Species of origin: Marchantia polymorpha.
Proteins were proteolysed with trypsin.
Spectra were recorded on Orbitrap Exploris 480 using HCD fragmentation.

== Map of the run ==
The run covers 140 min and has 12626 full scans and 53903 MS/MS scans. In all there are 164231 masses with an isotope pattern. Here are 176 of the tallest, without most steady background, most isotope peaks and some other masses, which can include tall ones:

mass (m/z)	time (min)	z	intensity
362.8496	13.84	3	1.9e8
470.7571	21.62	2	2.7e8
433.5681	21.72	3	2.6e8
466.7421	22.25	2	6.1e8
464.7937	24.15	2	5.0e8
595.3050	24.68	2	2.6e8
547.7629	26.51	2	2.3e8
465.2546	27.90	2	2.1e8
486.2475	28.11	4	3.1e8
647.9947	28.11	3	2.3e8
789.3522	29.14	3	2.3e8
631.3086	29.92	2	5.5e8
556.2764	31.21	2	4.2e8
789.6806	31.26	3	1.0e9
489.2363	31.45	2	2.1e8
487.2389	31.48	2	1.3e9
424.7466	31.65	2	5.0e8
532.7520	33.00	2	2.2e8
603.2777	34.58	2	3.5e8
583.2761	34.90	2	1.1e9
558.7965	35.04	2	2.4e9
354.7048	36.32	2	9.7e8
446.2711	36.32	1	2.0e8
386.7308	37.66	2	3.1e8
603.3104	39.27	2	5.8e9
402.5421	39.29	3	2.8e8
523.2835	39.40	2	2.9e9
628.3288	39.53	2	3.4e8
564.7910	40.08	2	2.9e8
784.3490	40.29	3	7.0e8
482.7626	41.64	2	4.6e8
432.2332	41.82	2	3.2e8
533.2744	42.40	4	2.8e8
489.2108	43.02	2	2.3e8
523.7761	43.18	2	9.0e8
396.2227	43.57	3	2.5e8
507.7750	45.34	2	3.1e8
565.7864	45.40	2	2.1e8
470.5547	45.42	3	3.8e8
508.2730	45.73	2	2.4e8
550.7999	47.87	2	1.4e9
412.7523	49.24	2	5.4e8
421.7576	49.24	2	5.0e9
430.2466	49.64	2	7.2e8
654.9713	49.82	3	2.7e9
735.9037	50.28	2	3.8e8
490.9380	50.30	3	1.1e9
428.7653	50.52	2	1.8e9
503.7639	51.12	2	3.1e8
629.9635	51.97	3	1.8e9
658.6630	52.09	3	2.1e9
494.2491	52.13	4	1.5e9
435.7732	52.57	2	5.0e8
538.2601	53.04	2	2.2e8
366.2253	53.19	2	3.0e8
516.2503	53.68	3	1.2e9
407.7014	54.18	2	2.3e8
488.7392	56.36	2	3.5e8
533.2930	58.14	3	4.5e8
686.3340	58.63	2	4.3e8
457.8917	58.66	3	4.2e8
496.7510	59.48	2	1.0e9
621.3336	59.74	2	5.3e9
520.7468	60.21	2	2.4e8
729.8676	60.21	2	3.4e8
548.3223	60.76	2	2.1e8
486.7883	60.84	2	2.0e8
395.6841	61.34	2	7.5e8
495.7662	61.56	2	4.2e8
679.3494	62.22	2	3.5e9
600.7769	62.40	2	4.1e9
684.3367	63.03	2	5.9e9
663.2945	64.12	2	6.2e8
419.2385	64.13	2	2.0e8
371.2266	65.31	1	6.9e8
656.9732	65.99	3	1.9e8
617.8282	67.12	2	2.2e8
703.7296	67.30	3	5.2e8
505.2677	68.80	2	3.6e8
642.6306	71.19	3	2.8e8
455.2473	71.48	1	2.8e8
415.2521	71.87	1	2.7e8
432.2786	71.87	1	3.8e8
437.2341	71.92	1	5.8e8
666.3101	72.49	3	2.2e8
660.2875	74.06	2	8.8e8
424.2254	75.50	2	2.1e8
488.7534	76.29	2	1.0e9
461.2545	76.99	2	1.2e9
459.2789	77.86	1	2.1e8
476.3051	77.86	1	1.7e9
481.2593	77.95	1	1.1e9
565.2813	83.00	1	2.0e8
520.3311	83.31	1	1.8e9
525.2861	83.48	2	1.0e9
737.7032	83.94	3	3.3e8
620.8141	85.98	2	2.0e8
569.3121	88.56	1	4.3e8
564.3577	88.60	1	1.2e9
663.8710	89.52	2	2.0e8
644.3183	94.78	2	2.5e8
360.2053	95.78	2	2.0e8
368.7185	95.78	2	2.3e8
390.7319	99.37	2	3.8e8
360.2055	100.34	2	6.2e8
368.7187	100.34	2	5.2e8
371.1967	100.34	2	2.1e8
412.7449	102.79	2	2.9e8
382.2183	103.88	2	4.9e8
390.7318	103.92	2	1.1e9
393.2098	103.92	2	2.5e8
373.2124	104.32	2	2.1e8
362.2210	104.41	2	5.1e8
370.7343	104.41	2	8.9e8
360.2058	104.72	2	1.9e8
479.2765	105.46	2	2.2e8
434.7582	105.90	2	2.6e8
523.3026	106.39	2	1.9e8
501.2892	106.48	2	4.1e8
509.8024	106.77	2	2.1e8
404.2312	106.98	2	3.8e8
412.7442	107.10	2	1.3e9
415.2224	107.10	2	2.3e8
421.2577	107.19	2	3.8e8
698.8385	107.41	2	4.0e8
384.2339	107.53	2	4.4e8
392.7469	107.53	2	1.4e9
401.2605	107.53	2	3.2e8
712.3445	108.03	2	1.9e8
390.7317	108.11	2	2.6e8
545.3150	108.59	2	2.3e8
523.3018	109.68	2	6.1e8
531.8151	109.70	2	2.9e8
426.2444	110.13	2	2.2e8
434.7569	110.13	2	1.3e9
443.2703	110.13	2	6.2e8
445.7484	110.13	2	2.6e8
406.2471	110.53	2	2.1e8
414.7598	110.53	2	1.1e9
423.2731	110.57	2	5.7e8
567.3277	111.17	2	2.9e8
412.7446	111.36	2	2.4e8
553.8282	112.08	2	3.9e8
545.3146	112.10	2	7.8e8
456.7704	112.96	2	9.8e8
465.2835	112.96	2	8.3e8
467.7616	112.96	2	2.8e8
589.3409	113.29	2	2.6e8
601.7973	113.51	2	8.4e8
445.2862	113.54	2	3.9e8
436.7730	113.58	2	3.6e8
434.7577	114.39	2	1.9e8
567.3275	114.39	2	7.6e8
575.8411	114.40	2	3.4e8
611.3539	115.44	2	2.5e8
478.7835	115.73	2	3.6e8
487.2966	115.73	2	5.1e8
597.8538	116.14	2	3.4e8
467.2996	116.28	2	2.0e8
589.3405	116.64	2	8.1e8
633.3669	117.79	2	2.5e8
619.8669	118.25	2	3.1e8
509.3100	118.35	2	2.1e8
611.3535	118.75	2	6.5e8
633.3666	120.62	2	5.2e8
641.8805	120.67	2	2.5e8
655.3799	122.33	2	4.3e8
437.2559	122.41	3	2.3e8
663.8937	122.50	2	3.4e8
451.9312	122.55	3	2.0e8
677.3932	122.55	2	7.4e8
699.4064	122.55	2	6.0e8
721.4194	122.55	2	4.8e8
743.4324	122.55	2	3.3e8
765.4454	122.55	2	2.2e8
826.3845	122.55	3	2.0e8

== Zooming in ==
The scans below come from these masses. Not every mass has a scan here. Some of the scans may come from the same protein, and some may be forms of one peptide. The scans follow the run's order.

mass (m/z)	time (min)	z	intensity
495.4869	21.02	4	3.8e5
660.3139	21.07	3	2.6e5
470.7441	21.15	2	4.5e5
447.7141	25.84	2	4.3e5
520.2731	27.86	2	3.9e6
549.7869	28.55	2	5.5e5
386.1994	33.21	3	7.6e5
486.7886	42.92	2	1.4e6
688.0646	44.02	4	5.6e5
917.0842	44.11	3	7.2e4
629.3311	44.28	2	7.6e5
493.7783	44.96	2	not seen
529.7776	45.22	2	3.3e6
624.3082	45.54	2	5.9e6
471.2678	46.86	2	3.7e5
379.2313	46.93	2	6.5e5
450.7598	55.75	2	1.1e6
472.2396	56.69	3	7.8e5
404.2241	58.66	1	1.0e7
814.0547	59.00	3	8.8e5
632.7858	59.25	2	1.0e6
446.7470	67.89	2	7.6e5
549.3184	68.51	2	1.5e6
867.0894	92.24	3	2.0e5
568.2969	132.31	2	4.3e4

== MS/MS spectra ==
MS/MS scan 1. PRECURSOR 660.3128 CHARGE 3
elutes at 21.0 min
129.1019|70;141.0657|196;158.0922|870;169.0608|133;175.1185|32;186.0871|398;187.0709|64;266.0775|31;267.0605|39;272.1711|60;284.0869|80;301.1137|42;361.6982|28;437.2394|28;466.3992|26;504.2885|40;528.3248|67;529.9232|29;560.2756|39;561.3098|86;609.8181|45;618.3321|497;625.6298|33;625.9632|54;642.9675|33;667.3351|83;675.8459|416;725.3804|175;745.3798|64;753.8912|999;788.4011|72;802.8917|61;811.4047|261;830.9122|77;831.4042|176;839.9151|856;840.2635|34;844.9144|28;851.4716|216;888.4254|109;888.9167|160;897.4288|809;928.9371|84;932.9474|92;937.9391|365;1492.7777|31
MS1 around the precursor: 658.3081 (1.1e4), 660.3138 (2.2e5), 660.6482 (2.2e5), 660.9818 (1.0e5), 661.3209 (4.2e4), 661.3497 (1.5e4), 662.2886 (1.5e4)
Top hit: NADGN(deam)GVDNNRPPEQKPR
ID confidence: 0.99
Competing matches: n/a
Annotation:
mz,ion
158.0922,a2
169.0608,b2-NH3
175.1185,y1
186.0871,b2
187.0709,int(AD)
272.1711,y2
284.0869,b3-NH3
301.1137,b3
504.2885,y8++
528.3248,y4
560.2756,y15+++
561.3098,y9++
609.8181,y10-NH3++
618.3321,y10++
667.3351,y11-NH3++
675.8459,y11++
725.3804,y12++
745.3798,y13-NH3++
753.8912,y13++
802.8917,y14-NH3++
811.4047,y14++
830.9122,y15-H2O++
831.4042,y15-NH3++
839.9151,y15++
851.4716,y7
888.4254,y16-H2O++
888.9167,y16-NH3++
897.4288,y16++
932.9474,y17++

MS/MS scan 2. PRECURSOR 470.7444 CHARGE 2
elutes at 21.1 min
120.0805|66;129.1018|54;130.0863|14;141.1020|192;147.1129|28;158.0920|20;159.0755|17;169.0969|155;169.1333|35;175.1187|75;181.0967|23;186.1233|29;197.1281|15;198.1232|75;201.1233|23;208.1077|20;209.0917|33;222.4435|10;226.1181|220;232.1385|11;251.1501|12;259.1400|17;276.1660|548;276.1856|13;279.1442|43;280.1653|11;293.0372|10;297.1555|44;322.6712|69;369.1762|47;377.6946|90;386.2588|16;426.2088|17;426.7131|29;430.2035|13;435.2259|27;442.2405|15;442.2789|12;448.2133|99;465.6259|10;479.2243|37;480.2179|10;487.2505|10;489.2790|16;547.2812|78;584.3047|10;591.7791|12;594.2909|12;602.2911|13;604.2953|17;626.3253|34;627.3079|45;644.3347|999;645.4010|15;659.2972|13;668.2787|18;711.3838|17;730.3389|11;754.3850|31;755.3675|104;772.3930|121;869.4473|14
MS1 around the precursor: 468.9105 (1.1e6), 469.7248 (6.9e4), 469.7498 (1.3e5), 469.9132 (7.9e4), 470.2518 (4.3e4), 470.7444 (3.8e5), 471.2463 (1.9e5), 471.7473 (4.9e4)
Top hit: APQPVGDTR
ID confidence: 0.99
Competing matches: n/a
Annotation:
mz,ion
141.1020,a2
158.0920,y1-NH3
169.0969,b2
169.1333,int(PV-CO)
175.1187,y1
197.1281,int(PV)
198.1232,int(PQ-CO)
226.1181,int(PQ)
259.1400,y2-NH3
276.1660,y2
279.1442,b3-H2O
297.1555,b3
322.6712,y6++
369.1762,int(PVGD)
377.6946,y7-H2O++
426.7131,y8-NH3++
430.2035,y4-H2O
435.2259,y8++
448.2133,y4
547.2812,y5
594.2909,int(PQPVGD)
626.3253,y6-H2O
627.3079,y6-NH3
644.3347,y6
754.3850,y7-H2O
755.3675,y7-NH3
772.3930,y7
869.4473,y8

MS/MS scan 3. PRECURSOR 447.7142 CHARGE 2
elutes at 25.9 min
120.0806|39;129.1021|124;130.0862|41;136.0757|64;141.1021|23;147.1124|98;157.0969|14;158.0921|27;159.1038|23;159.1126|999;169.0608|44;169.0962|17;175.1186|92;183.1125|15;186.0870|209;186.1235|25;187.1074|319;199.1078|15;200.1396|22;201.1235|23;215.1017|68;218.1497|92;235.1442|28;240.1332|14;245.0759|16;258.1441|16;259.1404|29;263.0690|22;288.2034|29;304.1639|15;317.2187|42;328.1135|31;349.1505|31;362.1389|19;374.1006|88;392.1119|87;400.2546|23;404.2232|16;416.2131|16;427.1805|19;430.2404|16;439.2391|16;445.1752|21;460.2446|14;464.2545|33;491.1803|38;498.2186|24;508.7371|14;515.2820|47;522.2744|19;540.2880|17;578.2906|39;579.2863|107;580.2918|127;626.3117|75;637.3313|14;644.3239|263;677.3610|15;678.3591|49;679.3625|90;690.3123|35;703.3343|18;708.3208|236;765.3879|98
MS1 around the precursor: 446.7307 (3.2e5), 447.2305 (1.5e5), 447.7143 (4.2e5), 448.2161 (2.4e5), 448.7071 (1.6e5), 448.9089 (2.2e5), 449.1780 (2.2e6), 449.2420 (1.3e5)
Top hit: SVEDM(ox)VAK
ID confidence: 0.99
Competing matches: n/a
Annotation:
mz,ion
129.1021,y1-H2O
130.0862,y1-NH3
147.1124,y1
159.1126,a2
169.0962,b2-H2O
187.1074,b2
200.1396,y2-H2O
201.1235,y2-NH3
218.1497,y2
245.0759,int(ED)
263.0690,int(DM(ox))
317.2187,y3
362.1389,int(DM(ox)V)
374.1006,int(EDM(ox)-H2O)
392.1119,int(EDM(ox))
400.2546,y4-CH4SO
464.2545,y4
491.1803,int(VEDM(ox))
515.2820,y5-CH4SO
579.2863,y5
644.3239,y6-CH4SO
690.3123,y6-H2O
708.3208,y6

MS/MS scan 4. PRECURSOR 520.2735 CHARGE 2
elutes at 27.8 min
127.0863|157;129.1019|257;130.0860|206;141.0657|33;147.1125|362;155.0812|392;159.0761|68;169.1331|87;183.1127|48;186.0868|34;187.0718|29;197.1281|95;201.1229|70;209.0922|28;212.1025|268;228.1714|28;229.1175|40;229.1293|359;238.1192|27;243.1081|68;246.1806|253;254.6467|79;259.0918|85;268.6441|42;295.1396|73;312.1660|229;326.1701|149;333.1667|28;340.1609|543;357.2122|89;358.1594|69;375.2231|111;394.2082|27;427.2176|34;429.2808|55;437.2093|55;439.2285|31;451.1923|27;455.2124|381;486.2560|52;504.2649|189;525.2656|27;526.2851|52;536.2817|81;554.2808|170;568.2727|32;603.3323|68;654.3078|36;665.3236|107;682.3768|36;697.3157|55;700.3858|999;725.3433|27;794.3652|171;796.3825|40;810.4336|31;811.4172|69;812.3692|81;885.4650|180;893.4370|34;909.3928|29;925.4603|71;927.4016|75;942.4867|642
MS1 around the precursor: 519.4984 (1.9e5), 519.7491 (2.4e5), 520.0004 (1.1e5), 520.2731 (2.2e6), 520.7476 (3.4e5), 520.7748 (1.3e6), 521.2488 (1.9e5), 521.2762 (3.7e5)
Top hit: PGGQPVEEVK
ID confidence: 0.99
Competing matches: n/a
Annotation:
mz,ion
127.0863,a2
129.1019,y1-H2O
130.0860,y1-NH3
147.1125,y1
155.0812,b2
169.1331,int(PV-CO)
186.0868,int(GQ)
197.1281,int(PV)
201.1229,int(VE-CO)
212.1025,b3
228.1714,y2-H2O
229.1175,int(VE)
243.1081,int(GGQ)
246.1806,y2
259.0918,int(EE)
312.1660,a4
326.1701,int(PVE)
340.1609,b4
357.2122,y3-H2O
358.1594,int(VEE)
375.2231,y3
437.2093,b5
455.2124,int(PVEE)
486.2560,y4-H2O
504.2649,y4
536.2817,b6
554.2808,int(PVEEV)
603.3323,y5
665.3236,b7
682.3768,y6-H2O
700.3858,y6
794.3652,b8
810.4336,y7-H2O
811.4172,y7-NH3
885.4650,y8
893.4370,b9
925.4603,y9-NH3
942.4867,y9

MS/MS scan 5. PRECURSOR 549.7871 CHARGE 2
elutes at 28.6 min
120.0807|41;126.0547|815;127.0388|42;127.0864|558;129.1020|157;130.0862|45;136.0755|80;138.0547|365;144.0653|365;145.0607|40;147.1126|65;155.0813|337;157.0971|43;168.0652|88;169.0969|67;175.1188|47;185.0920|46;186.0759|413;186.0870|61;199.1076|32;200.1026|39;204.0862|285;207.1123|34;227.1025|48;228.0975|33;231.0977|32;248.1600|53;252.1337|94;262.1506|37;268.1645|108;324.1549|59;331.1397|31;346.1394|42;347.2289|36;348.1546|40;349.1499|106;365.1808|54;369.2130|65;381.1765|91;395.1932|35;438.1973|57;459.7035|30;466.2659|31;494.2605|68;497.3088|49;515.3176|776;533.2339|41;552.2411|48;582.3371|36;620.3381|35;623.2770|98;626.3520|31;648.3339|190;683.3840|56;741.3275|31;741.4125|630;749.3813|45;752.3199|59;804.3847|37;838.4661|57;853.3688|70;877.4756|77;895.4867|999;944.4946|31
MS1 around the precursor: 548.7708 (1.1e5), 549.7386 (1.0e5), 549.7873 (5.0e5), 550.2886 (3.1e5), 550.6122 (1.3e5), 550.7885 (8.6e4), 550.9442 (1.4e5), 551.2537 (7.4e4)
Top hit: GPPEPAVT(O-HexNAc1)K
ID confidence: 0.90
Competing matches: n/a
Annotation:
mz,ion
127.0864,a2
129.1020,y1-H2O
130.0862,y1-NH3
138.0547,HexNAc fragment
144.0653,HexNAc fragment
147.1126,y1
155.0813,b2
168.0652,HexNAc-2H2O
169.0969,int(PA)
186.0759,HexNAc-H2O
199.1076,int(PE-CO)
204.0862,HexNAc
227.1025,int(PE)
248.1600,y2
252.1337,b3
268.1645,int(PAV)
324.1549,int(PPE)
347.2289,y3
369.2130,int(PAVT)
381.1765,b4
395.1932,int(PEPA)
494.2605,int(PEPAV)
497.3088,y5-H2O
515.3176,y5
620.3381,a7
626.3520,y6-H2O
648.3339,b7
741.4125,y7
749.3813,b8
838.4661,y8
895.4867,Y0

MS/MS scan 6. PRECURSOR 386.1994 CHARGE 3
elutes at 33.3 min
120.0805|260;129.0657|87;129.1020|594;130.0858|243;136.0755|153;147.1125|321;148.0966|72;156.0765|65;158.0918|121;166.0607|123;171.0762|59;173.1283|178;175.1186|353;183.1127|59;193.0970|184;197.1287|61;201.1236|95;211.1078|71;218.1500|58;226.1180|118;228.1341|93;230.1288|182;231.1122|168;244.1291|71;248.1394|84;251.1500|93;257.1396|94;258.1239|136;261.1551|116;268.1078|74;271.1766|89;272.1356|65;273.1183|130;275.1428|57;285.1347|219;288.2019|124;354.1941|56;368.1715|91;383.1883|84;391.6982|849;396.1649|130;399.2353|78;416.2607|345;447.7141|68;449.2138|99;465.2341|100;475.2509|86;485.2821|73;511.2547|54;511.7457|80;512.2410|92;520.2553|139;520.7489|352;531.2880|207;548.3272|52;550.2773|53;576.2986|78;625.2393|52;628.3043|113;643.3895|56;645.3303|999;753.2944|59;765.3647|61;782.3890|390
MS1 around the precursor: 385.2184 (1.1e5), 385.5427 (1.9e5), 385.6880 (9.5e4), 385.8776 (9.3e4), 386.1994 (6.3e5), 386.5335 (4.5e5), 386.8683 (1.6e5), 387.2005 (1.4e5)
Top hit: VQFHNDQIR
ID confidence: 0.99
Competing matches: n/a
Annotation:
mz,ion
120.0805,imm F
158.0918,y1-NH3
175.1186,y1
211.1078,b2-NH3
228.1341,b2
257.1396,y4-H2O++
271.1766,y2-NH3
285.1347,int(FH)
288.2019,y2
383.1883,y6-NH3++
391.6982,y6++
399.2353,y3-NH3
416.2607,y3
465.2341,y7++
520.2553,y8-H2O++
520.7489,y8-NH3++
531.2880,y4
628.3043,y5-NH3
645.3303,y5
765.3647,y6-NH3
782.3890,y6

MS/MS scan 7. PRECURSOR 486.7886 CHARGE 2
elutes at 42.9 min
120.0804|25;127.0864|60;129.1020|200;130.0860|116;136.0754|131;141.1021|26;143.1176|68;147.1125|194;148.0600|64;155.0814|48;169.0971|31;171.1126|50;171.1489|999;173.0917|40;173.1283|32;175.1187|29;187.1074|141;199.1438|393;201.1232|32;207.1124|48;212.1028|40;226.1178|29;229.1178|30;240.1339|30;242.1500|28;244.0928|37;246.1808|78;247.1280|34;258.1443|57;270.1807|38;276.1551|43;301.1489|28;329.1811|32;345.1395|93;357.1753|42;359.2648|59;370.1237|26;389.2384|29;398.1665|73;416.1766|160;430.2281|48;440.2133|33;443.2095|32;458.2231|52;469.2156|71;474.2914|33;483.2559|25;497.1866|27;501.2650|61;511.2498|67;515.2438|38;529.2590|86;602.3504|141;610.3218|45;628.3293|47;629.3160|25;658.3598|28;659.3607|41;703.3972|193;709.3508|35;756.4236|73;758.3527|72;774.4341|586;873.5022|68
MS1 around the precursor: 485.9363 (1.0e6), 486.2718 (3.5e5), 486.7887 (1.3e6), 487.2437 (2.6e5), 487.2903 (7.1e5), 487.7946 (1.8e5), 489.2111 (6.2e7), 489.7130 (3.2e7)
Top hit: VVATGADIVK
ID confidence: 0.99
Competing matches: n/a
Annotation:
mz,ion
129.1020,y1-H2O
130.0860,y1-NH3
143.1176,int(VA-CO)
147.1125,y1
155.0814,int(AT-H2O)
171.1126,int(VA)
171.1489,a2
173.0917,int(AT)
199.1438,b2
201.1232,int(DI-CO)
229.1178,int(DI)
244.0928,int(GAD)
246.1808,y2
270.1807,b3
301.1489,int(ATGA)
329.1811,int(VATG)
345.1395,int(TGAD)
357.1753,int(GADI)
359.2648,y3
474.2914,y4
602.3504,y6
703.3972,y7
756.4236,y8-H2O
774.4341,y8
873.5022,y9

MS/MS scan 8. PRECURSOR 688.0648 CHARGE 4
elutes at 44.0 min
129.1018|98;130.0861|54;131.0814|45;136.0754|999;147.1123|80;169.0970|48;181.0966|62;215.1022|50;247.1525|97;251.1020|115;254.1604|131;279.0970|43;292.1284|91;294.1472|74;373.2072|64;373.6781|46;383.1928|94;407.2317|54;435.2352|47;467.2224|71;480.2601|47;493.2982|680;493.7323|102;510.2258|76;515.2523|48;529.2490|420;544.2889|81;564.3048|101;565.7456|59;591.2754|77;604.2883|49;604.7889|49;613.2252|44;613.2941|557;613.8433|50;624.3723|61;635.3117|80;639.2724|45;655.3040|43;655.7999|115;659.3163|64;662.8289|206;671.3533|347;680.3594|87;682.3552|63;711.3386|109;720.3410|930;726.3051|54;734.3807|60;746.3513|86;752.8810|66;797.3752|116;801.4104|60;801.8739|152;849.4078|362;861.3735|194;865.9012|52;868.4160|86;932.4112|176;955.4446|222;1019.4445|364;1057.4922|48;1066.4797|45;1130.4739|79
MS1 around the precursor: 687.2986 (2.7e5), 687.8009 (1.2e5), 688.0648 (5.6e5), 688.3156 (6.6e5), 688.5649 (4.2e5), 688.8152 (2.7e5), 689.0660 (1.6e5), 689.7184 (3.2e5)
Top hit: RPRT(ph)PPSNAPAVDYQSADSDHLM(ox)K
ID confidence: 0.98
Competing matches: n/a
Annotation:
mz,ion
129.1018,y1-H2O
130.0861,y1-NH3
136.0754,imm Y
147.1123,y1
169.0970,int(AP)
215.1022,int(VD)
247.1525,b4-H3PO4++
251.1020,int(DY-CO)
254.1604,b2
279.0970,int(DY)
292.1284,int(YQ)
294.1472,y2
373.6781,y6++
383.1928,int(PAVD)
407.2317,y3
467.2224,int(PPSNA)
480.2601,b9-H3PO4++
493.2982,b4-H3PO4
493.7323,b8++
510.2258,y9++
529.2490,b9++
544.2889,y4
564.3048,b11-H3PO4++
565.7456,y10-NH3++
591.2754,b4
604.2883,b11-H2O++
604.7889,b11-H2O++ isotope
613.2941,b11++
613.8433,b12-H3PO4++
659.3163,y5
662.8289,b12++
671.3533,b13-H3PO4++
682.3552,y6-CH4SO
711.3386,b13-H2O++
720.3410,b13++
746.3513,y6
752.8810,b14-H3PO4++
797.3752,y7-CH4SO
801.8739,b14++
861.3735,y7
865.9012,b15++
868.4160,y8-CH4SO
932.4112,y8
955.4446,y9-CH4SO
1019.4445,y9
1057.4922,b9
1130.4739,y10-NH3

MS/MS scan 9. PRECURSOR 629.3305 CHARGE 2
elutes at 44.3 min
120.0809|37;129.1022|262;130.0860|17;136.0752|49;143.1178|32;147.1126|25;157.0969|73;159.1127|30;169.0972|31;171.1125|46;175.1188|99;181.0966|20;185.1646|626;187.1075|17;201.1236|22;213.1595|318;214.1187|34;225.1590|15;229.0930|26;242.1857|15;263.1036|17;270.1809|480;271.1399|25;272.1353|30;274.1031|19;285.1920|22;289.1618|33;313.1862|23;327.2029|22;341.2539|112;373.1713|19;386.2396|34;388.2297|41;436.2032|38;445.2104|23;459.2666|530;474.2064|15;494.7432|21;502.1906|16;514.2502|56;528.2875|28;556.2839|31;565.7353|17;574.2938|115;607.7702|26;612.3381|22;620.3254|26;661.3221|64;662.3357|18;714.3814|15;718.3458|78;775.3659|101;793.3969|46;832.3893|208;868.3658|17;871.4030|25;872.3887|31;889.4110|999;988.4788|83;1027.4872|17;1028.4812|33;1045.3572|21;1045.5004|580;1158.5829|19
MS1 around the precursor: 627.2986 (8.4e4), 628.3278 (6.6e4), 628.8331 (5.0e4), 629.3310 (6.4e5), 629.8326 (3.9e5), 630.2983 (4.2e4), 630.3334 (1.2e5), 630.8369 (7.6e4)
Top hit: VIGVGGGGSN(deam)AVNR
ID confidence: 0.99
Competing matches: n/a
Annotation:
mz,ion
129.1022,int(GV-CO)
143.1178,int(IG-CO)
157.0969,int(GV)
171.1125,int(IG)
175.1188,y1
185.1646,a2
213.1595,b2
214.1187,int(VN)
229.0930,int(GGGG)
242.1857,a3
270.1809,b3
271.1399,int(GVGG)
272.1353,y2-NH3
274.1031,int(SN(deam)A)
289.1618,y2
327.2029,int(IGVG)
373.1713,int(SN(deam)AV)
388.2297,y3
436.2032,y10-H2O++
445.2104,y10++
459.2666,y4
494.7432,y11++
514.2502,y12-H2O++
574.2938,y5
620.3254,parent-H2O++
661.3221,y6
718.3458,y7
775.3659,y8
832.3893,y9
871.4030,y10-H2O
872.3887,y10-NH3
889.4110,y10
988.4788,y11
1027.4872,y12-H2O
1028.4812,y12-NH3
1045.5004,y12
1158.5829,y13

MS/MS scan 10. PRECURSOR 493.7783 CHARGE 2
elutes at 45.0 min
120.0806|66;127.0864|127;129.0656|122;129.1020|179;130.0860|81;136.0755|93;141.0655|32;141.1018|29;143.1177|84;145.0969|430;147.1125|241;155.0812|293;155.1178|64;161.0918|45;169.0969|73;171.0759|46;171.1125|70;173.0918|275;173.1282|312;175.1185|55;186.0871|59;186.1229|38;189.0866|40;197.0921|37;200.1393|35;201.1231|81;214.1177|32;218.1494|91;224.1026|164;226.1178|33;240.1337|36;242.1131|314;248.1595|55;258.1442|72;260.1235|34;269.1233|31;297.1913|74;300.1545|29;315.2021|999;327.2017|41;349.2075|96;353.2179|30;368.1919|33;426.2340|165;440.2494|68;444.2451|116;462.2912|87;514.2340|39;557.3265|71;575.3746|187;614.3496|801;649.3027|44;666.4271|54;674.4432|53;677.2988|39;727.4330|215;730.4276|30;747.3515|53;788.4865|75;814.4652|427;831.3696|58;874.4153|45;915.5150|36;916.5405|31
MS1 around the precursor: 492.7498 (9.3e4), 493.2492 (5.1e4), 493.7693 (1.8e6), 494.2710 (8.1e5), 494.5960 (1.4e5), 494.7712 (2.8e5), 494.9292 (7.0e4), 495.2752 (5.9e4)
Top hit: ATSLGLEPAK
ID confidence: 0.99
Competing matches: n/a
Annotation:
mz,ion
129.1020,y1-H2O
130.0860,y1-NH3
141.1018,int(PA-CO)
143.1177,int(LG-CO)
145.0969,a2
147.1125,y1
155.0812,b2-H2O
161.0918,int(TS-CO)
169.0969,int(PA)
171.0759,int(TS-H2O)
171.1125,int(LG)
173.0918,b2
189.0866,int(TS)
200.1393,y2-H2O
201.1231,y2-NH3
218.1494,y2
240.1337,int(SLG-H2O)
242.1131,b3-H2O
258.1442,int(SLG)
260.1235,b3
297.1913,y3-H2O
300.1545,int(GLE)
315.2021,y3
426.2340,y4-H2O
444.2451,y4
557.3265,y5
614.3496,y6
727.4330,y7
814.4652,y8
915.5150,y9
Apparently also in the isolation window: AGANVILTTK/2 at m/z 494.29, with b2 129.0656, y2 248.1595, y3 349.2075, y4 462.2912, y5 575.3746, y6 674.4432, y7 788.4865, y9 916.5405

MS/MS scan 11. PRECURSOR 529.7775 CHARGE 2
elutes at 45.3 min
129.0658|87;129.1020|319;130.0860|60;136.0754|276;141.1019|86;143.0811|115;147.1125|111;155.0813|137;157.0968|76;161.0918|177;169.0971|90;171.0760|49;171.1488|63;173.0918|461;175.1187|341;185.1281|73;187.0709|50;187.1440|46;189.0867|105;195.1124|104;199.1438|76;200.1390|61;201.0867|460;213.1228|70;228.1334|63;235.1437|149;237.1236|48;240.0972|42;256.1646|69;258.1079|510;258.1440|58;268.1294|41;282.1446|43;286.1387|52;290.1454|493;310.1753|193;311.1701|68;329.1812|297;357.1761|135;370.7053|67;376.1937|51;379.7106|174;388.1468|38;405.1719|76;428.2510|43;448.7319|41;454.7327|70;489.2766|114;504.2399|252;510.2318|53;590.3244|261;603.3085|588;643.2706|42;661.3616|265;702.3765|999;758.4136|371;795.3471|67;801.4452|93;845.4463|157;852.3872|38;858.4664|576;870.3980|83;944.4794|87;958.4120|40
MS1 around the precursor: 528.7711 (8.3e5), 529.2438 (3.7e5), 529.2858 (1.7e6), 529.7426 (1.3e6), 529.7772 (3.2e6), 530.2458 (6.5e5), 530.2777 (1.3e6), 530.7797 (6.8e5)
Top hit: AEGVVVVDDR
ID confidence: 0.99
Competing matches: n/a
Annotation:
mz,ion
129.1020,int(GV-CO)
157.0968,int(GV)
171.1488,int(VV-CO)
173.0918,a2
175.1187,y1
187.0709,int(EG)
199.1438,int(VV)
201.0867,b2
240.0972,b3-H2O
256.1646,int(GVV)
258.1079,b3
268.1294,int(EGV-H2O)
286.1387,int(EGV)
290.1454,y2
329.1812,a4
357.1761,b4
388.1468,y3-NH3
405.1719,y3
504.2399,y4
603.3085,y5
702.3765,y6
801.4452,y7
858.4664,y8

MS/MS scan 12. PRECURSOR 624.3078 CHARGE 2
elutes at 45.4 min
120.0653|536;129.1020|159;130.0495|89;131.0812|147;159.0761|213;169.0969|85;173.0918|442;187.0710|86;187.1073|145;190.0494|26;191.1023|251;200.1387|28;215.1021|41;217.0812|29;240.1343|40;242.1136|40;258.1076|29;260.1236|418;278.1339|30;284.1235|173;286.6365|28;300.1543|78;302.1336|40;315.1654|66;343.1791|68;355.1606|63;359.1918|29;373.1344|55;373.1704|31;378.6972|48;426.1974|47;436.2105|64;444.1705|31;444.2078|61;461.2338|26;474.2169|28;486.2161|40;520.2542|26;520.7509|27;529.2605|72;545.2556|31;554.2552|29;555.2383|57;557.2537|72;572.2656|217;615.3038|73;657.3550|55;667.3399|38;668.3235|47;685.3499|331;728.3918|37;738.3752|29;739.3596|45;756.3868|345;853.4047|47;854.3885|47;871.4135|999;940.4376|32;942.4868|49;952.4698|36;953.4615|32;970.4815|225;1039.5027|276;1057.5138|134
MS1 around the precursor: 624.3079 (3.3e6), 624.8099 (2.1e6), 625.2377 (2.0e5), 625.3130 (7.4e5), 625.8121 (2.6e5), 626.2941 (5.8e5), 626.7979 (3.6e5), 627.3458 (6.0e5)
Top hit: not identified

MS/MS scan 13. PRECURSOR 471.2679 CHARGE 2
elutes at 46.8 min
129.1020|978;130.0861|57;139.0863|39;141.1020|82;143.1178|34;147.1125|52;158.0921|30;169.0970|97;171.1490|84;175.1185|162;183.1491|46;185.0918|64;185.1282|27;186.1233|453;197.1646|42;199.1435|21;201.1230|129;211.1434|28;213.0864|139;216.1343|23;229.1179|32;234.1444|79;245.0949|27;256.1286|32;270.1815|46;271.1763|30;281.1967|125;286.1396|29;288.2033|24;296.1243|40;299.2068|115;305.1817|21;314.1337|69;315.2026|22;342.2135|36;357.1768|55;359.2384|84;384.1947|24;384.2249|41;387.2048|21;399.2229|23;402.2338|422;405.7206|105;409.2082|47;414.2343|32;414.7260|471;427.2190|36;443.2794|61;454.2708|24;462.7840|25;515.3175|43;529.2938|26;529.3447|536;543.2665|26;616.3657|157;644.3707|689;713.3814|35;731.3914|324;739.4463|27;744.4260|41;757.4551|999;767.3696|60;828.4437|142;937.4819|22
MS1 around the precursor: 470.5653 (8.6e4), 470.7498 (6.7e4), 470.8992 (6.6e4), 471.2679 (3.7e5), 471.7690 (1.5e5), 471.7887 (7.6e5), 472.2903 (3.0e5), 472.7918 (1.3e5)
Top hit: LPDTLPASK
ID confidence: 0.99
Competing matches: n/a
Annotation:
mz,ion
129.1020,y1-H2O
130.0861,y1-NH3
147.1125,y1
183.1491,a2
211.1434,b2
216.1343,y2-H2O
234.1444,y2
256.1286,int(PAS)
296.1243,int(PDT-H2O)
305.1817,y3
314.1337,int(PDT)
384.2249,y4-H2O
399.2229,a4
402.2338,y4
405.7206,y8-H2O++
409.2082,b4-H2O
414.7260,y8++
427.2190,b4
515.3175,y5
616.3657,y6
713.3814,y7-H2O
731.3914,y7
828.4437,y8

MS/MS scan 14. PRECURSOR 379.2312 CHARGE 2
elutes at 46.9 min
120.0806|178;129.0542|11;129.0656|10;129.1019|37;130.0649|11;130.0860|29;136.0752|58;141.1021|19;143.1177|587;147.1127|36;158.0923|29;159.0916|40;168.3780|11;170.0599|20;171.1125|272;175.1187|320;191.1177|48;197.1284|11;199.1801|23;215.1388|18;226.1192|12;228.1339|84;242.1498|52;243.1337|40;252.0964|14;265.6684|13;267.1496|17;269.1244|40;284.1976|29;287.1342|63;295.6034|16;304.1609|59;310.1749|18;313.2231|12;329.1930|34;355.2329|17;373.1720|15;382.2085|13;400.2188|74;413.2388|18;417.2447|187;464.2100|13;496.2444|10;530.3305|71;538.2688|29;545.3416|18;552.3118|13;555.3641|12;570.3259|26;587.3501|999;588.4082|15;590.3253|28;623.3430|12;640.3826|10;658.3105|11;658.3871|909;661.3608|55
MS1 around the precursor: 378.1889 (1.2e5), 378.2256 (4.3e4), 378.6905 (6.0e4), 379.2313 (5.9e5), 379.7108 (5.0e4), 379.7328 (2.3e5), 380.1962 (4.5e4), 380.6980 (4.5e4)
Top hit: VAGLLER
ID confidence: 0.99
Competing matches: n/a
Annotation:
mz,ion
129.0656,int(AG)
143.1177,a2
158.0923,y1-NH3
171.1125,b2
175.1187,y1
215.1388,int(LE-CO)
228.1339,b3
242.1498,int(AGL)
243.1337,int(LE)
265.6684,y4++
284.1976,int(GLL)
287.1342,y2-NH3
304.1609,y2
355.2329,int(AGLL)
400.2188,y3-NH3
413.2388,int(GLLE)
417.2447,y3
530.3305,y4
570.3259,y5-NH3
587.3501,y5
640.3826,y6-H2O
658.3871,y6

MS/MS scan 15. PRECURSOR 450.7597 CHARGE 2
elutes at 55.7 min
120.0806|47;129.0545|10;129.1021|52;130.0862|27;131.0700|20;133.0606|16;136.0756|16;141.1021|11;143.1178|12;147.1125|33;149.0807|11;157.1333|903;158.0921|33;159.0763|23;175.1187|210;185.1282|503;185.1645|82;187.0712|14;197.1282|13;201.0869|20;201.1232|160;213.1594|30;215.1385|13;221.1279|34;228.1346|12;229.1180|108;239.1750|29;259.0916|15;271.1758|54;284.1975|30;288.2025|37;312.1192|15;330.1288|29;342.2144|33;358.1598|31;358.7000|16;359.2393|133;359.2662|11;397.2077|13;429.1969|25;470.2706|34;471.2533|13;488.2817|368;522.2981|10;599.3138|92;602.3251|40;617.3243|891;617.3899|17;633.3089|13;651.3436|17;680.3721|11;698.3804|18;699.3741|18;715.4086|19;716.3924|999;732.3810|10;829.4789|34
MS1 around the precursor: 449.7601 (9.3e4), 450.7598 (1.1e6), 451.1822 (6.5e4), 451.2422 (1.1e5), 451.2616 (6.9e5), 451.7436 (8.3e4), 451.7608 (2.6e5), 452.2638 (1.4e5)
Top hit: ALVEEALR
ID confidence: 0.99
Competing matches: n/a
Annotation:
mz,ion
157.1333,a2
158.0921,y1-NH3
175.1187,y1
185.1282,b2
185.1645,int(LV-CO)
201.0869,int(EA)
201.1232,int(VE-CO)
213.1594,int(LV)
229.1180,int(VE)
259.0916,int(EE)
271.1758,y2-NH3
284.1975,b3
288.2025,y2
312.1192,int(EEA-H2O)
330.1288,int(EEA)
342.2144,y3-NH3
358.1598,int(VEE)
358.7000,y6++
359.2393,y3
429.1969,int(VEEA)
470.2706,y4-H2O
471.2533,y4-NH3
488.2817,y4
599.3138,y5-H2O
617.3243,y5
698.3804,y6-H2O
716.3924,y6
829.4789,y7

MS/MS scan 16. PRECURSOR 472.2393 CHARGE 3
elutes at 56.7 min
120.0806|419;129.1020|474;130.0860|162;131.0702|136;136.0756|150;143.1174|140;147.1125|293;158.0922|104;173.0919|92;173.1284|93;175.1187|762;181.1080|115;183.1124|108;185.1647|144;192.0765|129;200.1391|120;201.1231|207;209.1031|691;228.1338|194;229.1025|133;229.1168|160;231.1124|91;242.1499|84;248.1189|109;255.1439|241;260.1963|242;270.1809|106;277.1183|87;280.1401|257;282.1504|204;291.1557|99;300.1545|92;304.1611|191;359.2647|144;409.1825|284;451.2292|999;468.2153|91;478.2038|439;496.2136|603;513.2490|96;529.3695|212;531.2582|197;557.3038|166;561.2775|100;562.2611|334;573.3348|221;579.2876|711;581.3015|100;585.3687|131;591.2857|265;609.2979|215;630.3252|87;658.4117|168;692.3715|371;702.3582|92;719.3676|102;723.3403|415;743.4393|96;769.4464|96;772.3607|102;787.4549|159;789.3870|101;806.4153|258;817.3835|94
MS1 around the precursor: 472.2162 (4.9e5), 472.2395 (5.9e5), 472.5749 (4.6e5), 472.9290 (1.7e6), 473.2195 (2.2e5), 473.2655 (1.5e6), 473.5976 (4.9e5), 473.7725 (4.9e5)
Top hit: AHAESINLQFER
ID confidence: 0.99
Competing matches: n/a
Annotation:
mz,ion
120.0806,imm F
158.0922,y1-NH3
173.1284,int(SI-CO)
175.1187,y1
181.1080,a2
183.1124,int(SI-H2O)
200.1391,int(IN-CO)
201.1231,int(SI)
209.1031,b2
228.1338,int(IN)
242.1499,int(LQ)
277.1183,int(FE)
280.1401,b3
304.1611,y2
409.1825,b4
451.2292,y3
478.2038,b5-H2O
496.2136,b5
561.2775,y4-H2O
562.2611,y4-NH3
579.2876,y4
581.3015,a6
591.2857,b6-H2O
609.2979,b6
692.3715,y5
723.3403,b7
789.3870,y6-NH3
806.4153,y6
Apparently also in the isolation window: SSKPMVEEGLVIK/3 at m/z 472.93, with y1 147.1125, y2 260.1963, y3 359.2647, y5 529.3695, b5 531.2582, b6 630.3252, y6 658.4117, y7 787.4549

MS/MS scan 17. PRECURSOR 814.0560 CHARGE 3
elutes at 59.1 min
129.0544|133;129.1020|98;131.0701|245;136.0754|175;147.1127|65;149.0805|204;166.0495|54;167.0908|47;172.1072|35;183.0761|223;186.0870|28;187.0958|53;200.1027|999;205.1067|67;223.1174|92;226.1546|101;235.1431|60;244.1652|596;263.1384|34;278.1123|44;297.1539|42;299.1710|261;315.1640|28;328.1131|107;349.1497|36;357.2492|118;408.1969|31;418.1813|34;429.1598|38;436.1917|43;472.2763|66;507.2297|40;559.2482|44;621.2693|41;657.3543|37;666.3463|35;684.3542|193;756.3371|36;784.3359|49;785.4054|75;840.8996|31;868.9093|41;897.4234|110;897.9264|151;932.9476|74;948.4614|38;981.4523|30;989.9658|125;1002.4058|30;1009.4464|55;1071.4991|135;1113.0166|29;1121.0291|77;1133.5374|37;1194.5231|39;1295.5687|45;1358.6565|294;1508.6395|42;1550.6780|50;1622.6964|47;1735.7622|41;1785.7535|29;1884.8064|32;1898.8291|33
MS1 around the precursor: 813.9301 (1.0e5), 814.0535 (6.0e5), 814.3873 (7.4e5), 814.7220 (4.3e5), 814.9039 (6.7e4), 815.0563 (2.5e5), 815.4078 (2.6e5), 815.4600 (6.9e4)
Top hit: AQVYNAGGPSHPQNAYTPDDLPK
ID confidence: 0.99
Competing matches: n/a
Annotation:
mz,ion
129.1020,y1-H2O
136.0754,imm Y
147.1127,y1
172.1072,a2
183.0761,b2-NH3
186.0870,int(NA)
200.1027,b2
226.1546,y2-H2O
235.1431,int(VY-CO)
244.1652,y2
263.1384,int(VY)
278.1123,int(YN)
299.1710,b3
328.1131,int(PDD)
349.1497,int(YNA)
357.2492,y3
429.1598,int(TPDD)
472.2763,y4
559.2482,b5-NH3
666.3463,y6-H2O
684.3542,y6
785.4054,y7
868.9093,y16++
897.4234,y17++
897.9264,y17++ isotope
932.9476,y18++
948.4614,y8
981.4523,y19-NH3++
989.9658,y19++
1071.4991,y20++
1121.0291,y21++
1133.5374,y10
1358.6565,y12

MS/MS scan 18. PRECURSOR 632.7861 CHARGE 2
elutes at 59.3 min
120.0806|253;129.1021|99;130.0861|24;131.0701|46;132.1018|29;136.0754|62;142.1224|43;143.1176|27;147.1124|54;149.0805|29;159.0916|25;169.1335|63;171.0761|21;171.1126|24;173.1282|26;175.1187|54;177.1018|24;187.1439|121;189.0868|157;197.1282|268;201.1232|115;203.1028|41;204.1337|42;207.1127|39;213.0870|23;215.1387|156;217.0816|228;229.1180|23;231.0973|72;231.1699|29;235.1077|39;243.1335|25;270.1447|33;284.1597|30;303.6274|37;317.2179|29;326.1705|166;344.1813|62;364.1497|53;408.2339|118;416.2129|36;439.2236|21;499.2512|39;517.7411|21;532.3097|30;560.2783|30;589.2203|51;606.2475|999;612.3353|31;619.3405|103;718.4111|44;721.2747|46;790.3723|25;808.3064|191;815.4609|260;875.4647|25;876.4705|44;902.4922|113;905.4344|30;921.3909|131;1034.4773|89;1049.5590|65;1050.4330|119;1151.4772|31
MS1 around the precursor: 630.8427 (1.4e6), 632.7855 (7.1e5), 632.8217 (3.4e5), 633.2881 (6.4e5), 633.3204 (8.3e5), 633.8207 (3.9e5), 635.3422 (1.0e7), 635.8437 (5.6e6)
Top hit: LTEISDPGQC(mmts)R
ID confidence: 0.99
Competing matches: n/a
Annotation:
mz,ion
173.1282,int(IS-CO)
175.1187,y1
187.1439,a2
197.1282,b2-H2O
201.1232,int(IS)
203.1028,int(TE-CO)
213.0870,int(DP)
215.1387,b2
231.0973,int(TE)
243.1335,int(EI)
303.6274,y5++
326.1705,b3-H2O
344.1813,b3
589.2203,y5-NH3
606.2475,y5
721.2747,y6
808.3064,y7
921.3909,y8
1050.4330,y9
1151.4772,y10

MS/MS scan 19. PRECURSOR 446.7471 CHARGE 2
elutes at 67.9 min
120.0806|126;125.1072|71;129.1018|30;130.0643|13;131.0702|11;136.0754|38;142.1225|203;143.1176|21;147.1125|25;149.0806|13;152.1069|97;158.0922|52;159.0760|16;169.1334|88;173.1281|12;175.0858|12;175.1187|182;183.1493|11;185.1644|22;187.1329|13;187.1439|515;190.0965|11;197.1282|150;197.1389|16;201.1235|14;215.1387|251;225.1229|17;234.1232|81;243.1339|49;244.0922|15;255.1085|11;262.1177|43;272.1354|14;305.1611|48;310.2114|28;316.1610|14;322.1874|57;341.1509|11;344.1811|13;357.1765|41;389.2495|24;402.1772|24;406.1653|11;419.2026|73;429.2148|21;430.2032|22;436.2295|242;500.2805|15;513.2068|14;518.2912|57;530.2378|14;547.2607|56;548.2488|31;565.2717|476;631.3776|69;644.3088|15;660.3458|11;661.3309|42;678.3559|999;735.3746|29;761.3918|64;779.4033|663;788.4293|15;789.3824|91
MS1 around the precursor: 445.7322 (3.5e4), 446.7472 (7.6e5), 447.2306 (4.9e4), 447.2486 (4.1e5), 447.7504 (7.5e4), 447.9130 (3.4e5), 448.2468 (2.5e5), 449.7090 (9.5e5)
Top hit: LTLENFR
ID confidence: 0.99
Competing matches: n/a
Annotation:
mz,ion
120.0806,imm F
158.0922,y1-NH3
175.1187,y1
187.1439,a2
197.1282,b2-H2O
215.1387,b2
225.1229,int(LE-H2O)
234.1232,int(NF-CO)
243.1339,int(LE)
244.0922,int(EN)
262.1177,int(NF)
305.1611,y2-NH3
310.2114,b3-H2O
322.1874,y2
344.1811,int(TLE)
357.1765,int(LEN)
419.2026,y3-NH3
436.2295,y3
547.2607,y4-H2O
548.2488,y4-NH3
565.2717,y4
660.3458,y5-H2O
661.3309,y5-NH3
678.3559,y5
761.3918,y6-H2O
779.4033,y6

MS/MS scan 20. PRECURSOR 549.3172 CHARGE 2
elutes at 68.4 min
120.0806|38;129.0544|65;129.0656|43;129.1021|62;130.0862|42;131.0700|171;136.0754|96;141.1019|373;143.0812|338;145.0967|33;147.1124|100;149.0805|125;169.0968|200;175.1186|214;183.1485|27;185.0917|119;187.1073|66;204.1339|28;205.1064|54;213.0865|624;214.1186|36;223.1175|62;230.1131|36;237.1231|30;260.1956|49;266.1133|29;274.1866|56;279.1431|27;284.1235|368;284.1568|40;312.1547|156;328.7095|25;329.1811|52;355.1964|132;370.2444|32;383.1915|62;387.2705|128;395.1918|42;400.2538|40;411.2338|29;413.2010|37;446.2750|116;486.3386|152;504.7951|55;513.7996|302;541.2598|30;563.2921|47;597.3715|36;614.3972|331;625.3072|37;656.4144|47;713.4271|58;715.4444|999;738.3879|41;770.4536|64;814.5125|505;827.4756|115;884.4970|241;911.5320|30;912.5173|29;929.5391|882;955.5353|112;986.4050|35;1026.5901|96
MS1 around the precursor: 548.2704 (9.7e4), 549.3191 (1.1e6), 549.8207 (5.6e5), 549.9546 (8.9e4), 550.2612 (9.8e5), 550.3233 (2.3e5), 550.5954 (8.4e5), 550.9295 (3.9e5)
Top hit: APDVTQVLVR
ID confidence: 0.99
Competing matches: n/a
Annotation:
mz,ion
141.1019,a2
169.0968,b2
175.1186,y1
185.0917,int(PD-CO)
213.0865,int(PD)
230.1131,int(TQ)
266.1133,b3-H2O
274.1866,y2
284.1235,b3
312.1547,int(PDV)
329.1811,int(VTQ)
355.1964,a4
370.2444,y3-NH3
383.1915,b4
387.2705,y3
413.2010,int(PDVT)
486.3386,y4
504.7951,y9-H2O++
513.7996,y9++
541.2598,int(PDVTQ)
597.3715,y5-NH3
614.3972,y5
715.4444,y6
814.5125,y7
911.5320,y8-H2O
912.5173,y8-NH3
929.5391,y8
1026.5901,y9

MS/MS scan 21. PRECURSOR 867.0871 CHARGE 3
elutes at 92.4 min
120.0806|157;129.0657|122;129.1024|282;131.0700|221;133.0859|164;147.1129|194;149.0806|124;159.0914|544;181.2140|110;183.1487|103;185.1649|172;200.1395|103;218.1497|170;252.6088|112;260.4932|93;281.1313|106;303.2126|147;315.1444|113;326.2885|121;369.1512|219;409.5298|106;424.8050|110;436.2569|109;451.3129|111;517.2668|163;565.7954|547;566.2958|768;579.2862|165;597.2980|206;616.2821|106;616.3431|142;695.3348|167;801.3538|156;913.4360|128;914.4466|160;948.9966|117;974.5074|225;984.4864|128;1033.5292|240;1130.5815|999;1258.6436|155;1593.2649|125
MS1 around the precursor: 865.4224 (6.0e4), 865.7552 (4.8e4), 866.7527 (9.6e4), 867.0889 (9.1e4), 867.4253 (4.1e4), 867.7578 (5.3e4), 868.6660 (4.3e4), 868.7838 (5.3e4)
Top hit: AGGGGSPLPSASSWQGAPPIQSFNEAK with an M+1 precursor
ID confidence: 0.80
Competing matches: AGGGGSPLPSASSWQ(deam)GAPPIQSFNEAK [0.10]
Annotation (first sequence):
mz,ion
120.0806,imm F
129.0657,b2
129.1024,y1-H2O
147.1129,y1
159.0914,imm W
200.1395,y2-H2O
218.1497,y2
315.1444,int(WQ)
369.1512,b6-H2O
436.2569,int(PPIQ)
517.2668,y9++
565.7954,y10++
566.2958,y10++ isotope
579.2862,b8-H2O
597.2980,b8
695.3348,y6
1033.5292,y9
1130.5815,y10
1258.6436,y12

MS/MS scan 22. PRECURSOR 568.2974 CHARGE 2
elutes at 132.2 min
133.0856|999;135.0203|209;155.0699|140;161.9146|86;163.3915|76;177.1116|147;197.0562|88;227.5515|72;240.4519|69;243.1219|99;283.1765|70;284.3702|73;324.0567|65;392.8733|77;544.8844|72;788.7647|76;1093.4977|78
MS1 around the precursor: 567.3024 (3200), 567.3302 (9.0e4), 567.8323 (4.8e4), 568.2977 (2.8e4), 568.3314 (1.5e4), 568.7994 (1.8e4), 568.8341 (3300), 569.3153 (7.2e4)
Top hit: unidentified

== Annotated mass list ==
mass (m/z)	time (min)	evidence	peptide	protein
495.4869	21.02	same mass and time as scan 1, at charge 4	NADGN(deam)GVDNNRPPEQKPR	CTLH domain-containing protein (A0A176WRY7)
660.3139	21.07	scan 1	NADGN(deam)GVDNNRPPEQKPR	CTLH domain-containing protein (A0A176WRY7)
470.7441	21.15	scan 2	APQPVGDTR	CTLH domain-containing protein (A0A176WRY7)
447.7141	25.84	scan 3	SVEDM(ox)VAK	Uncharacterized protein (A0A176WNE9)
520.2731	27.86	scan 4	PGGQPVEEVK	CTLH domain-containing protein (A0A176WRY7)
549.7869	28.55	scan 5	GPPEPAVT(O-HexNAc1)K	CTLH domain-containing protein (A0A176WRY7)
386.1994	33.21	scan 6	VQFHNDQIR	CTLH domain-containing protein (A0A176WRY7)
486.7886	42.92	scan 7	VVATGADIVK	Uncharacterized protein (A0A176WNE9)
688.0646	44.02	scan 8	RPRT(ph)PPSNAPAVDYQSADSDHLM(ox)K	CTLH domain-containing protein (A0A176WRY7)
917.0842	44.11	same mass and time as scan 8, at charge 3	RPRT(ph)PPSNAPAVDYQSADSDHLM(ox)K	CTLH domain-containing protein (A0A176WRY7)
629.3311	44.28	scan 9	VIGVGGGGSN(deam)AVNR	Uncharacterized protein (A0A176WAR6)
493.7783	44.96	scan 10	ATSLGLEPAK	UBX domain-containing protein (A0A176W5N8)
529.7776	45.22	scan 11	AEGVVVVDDR	aspartate-semialdehyde dehydrogenase (A0A176VTS1)
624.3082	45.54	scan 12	unknown	-
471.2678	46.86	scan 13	LPDTLPASK	CTLH domain-containing protein (A0A176WRY7)
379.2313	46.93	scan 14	VAGLLER	TMPIT-like protein (A0A176VQG6)
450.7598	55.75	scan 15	ALVEEALR	Uncharacterized protein (A0A176WAR6)
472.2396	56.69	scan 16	AHAESINLQFER	aspartate-semialdehyde dehydrogenase (A0A176VTS1)
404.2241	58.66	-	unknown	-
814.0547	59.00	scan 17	AQVYNAGGPSHPQNAYTPDDLPK	CTLH domain-containing protein (A0A176WRY7)
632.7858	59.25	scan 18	LTEISDPGQC(mmts)R	CTLH domain-containing protein (A0A176WRY7)
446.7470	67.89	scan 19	LTLENFR	CTLH domain-containing protein (A0A176WRY7)
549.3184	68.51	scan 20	APDVTQVLVR	UBX domain-containing protein (A0A176W5N8)
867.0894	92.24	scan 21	AGGGGSPLPSASSWQGAPPIQSFNEAK with an M+1 precursor (uncertain)	Uncharacterized protein (A0A176WAR6)
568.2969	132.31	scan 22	unknown	-

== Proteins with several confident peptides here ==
- Scans 1, 2, 4, 5, 6, 8, 13, 17, 18 and 19: 10 peptides of CTLH domain-containing protein (AXG93_392s1340, A0A176WRY7). These scans cover residues 119-125, 289-312, 316-348, 692-700, 771-788, 802-812, 816-824 and 1020-1037 of its 1184 residues.
- Scans 3 and 7: 2 peptides of Uncharacterized protein (AXG93_2891s1380, A0A176WNE9). These scans cover residues 15-22 and 144-153 of its 521 residues.
- Scans 9, 15 and 21: 3 peptides of Uncharacterized protein (AXG93_2956s1200, A0A176WAR6). These scans cover residues 142-168, 171-184 and 244-251 of its 633 residues.
- Scans 10 and 20: 2 peptides of UBX domain-containing protein (AXG93_2490s1380, A0A176W5N8). These scans cover residues 441-460 of its 533 residues.
- Scans 11 and 16: 2 peptides of aspartate-semialdehyde dehydrogenase (AXG93_369s1070, A0A176VTS1). These scans cover residues 404-415 and 429-438 of its 497 residues.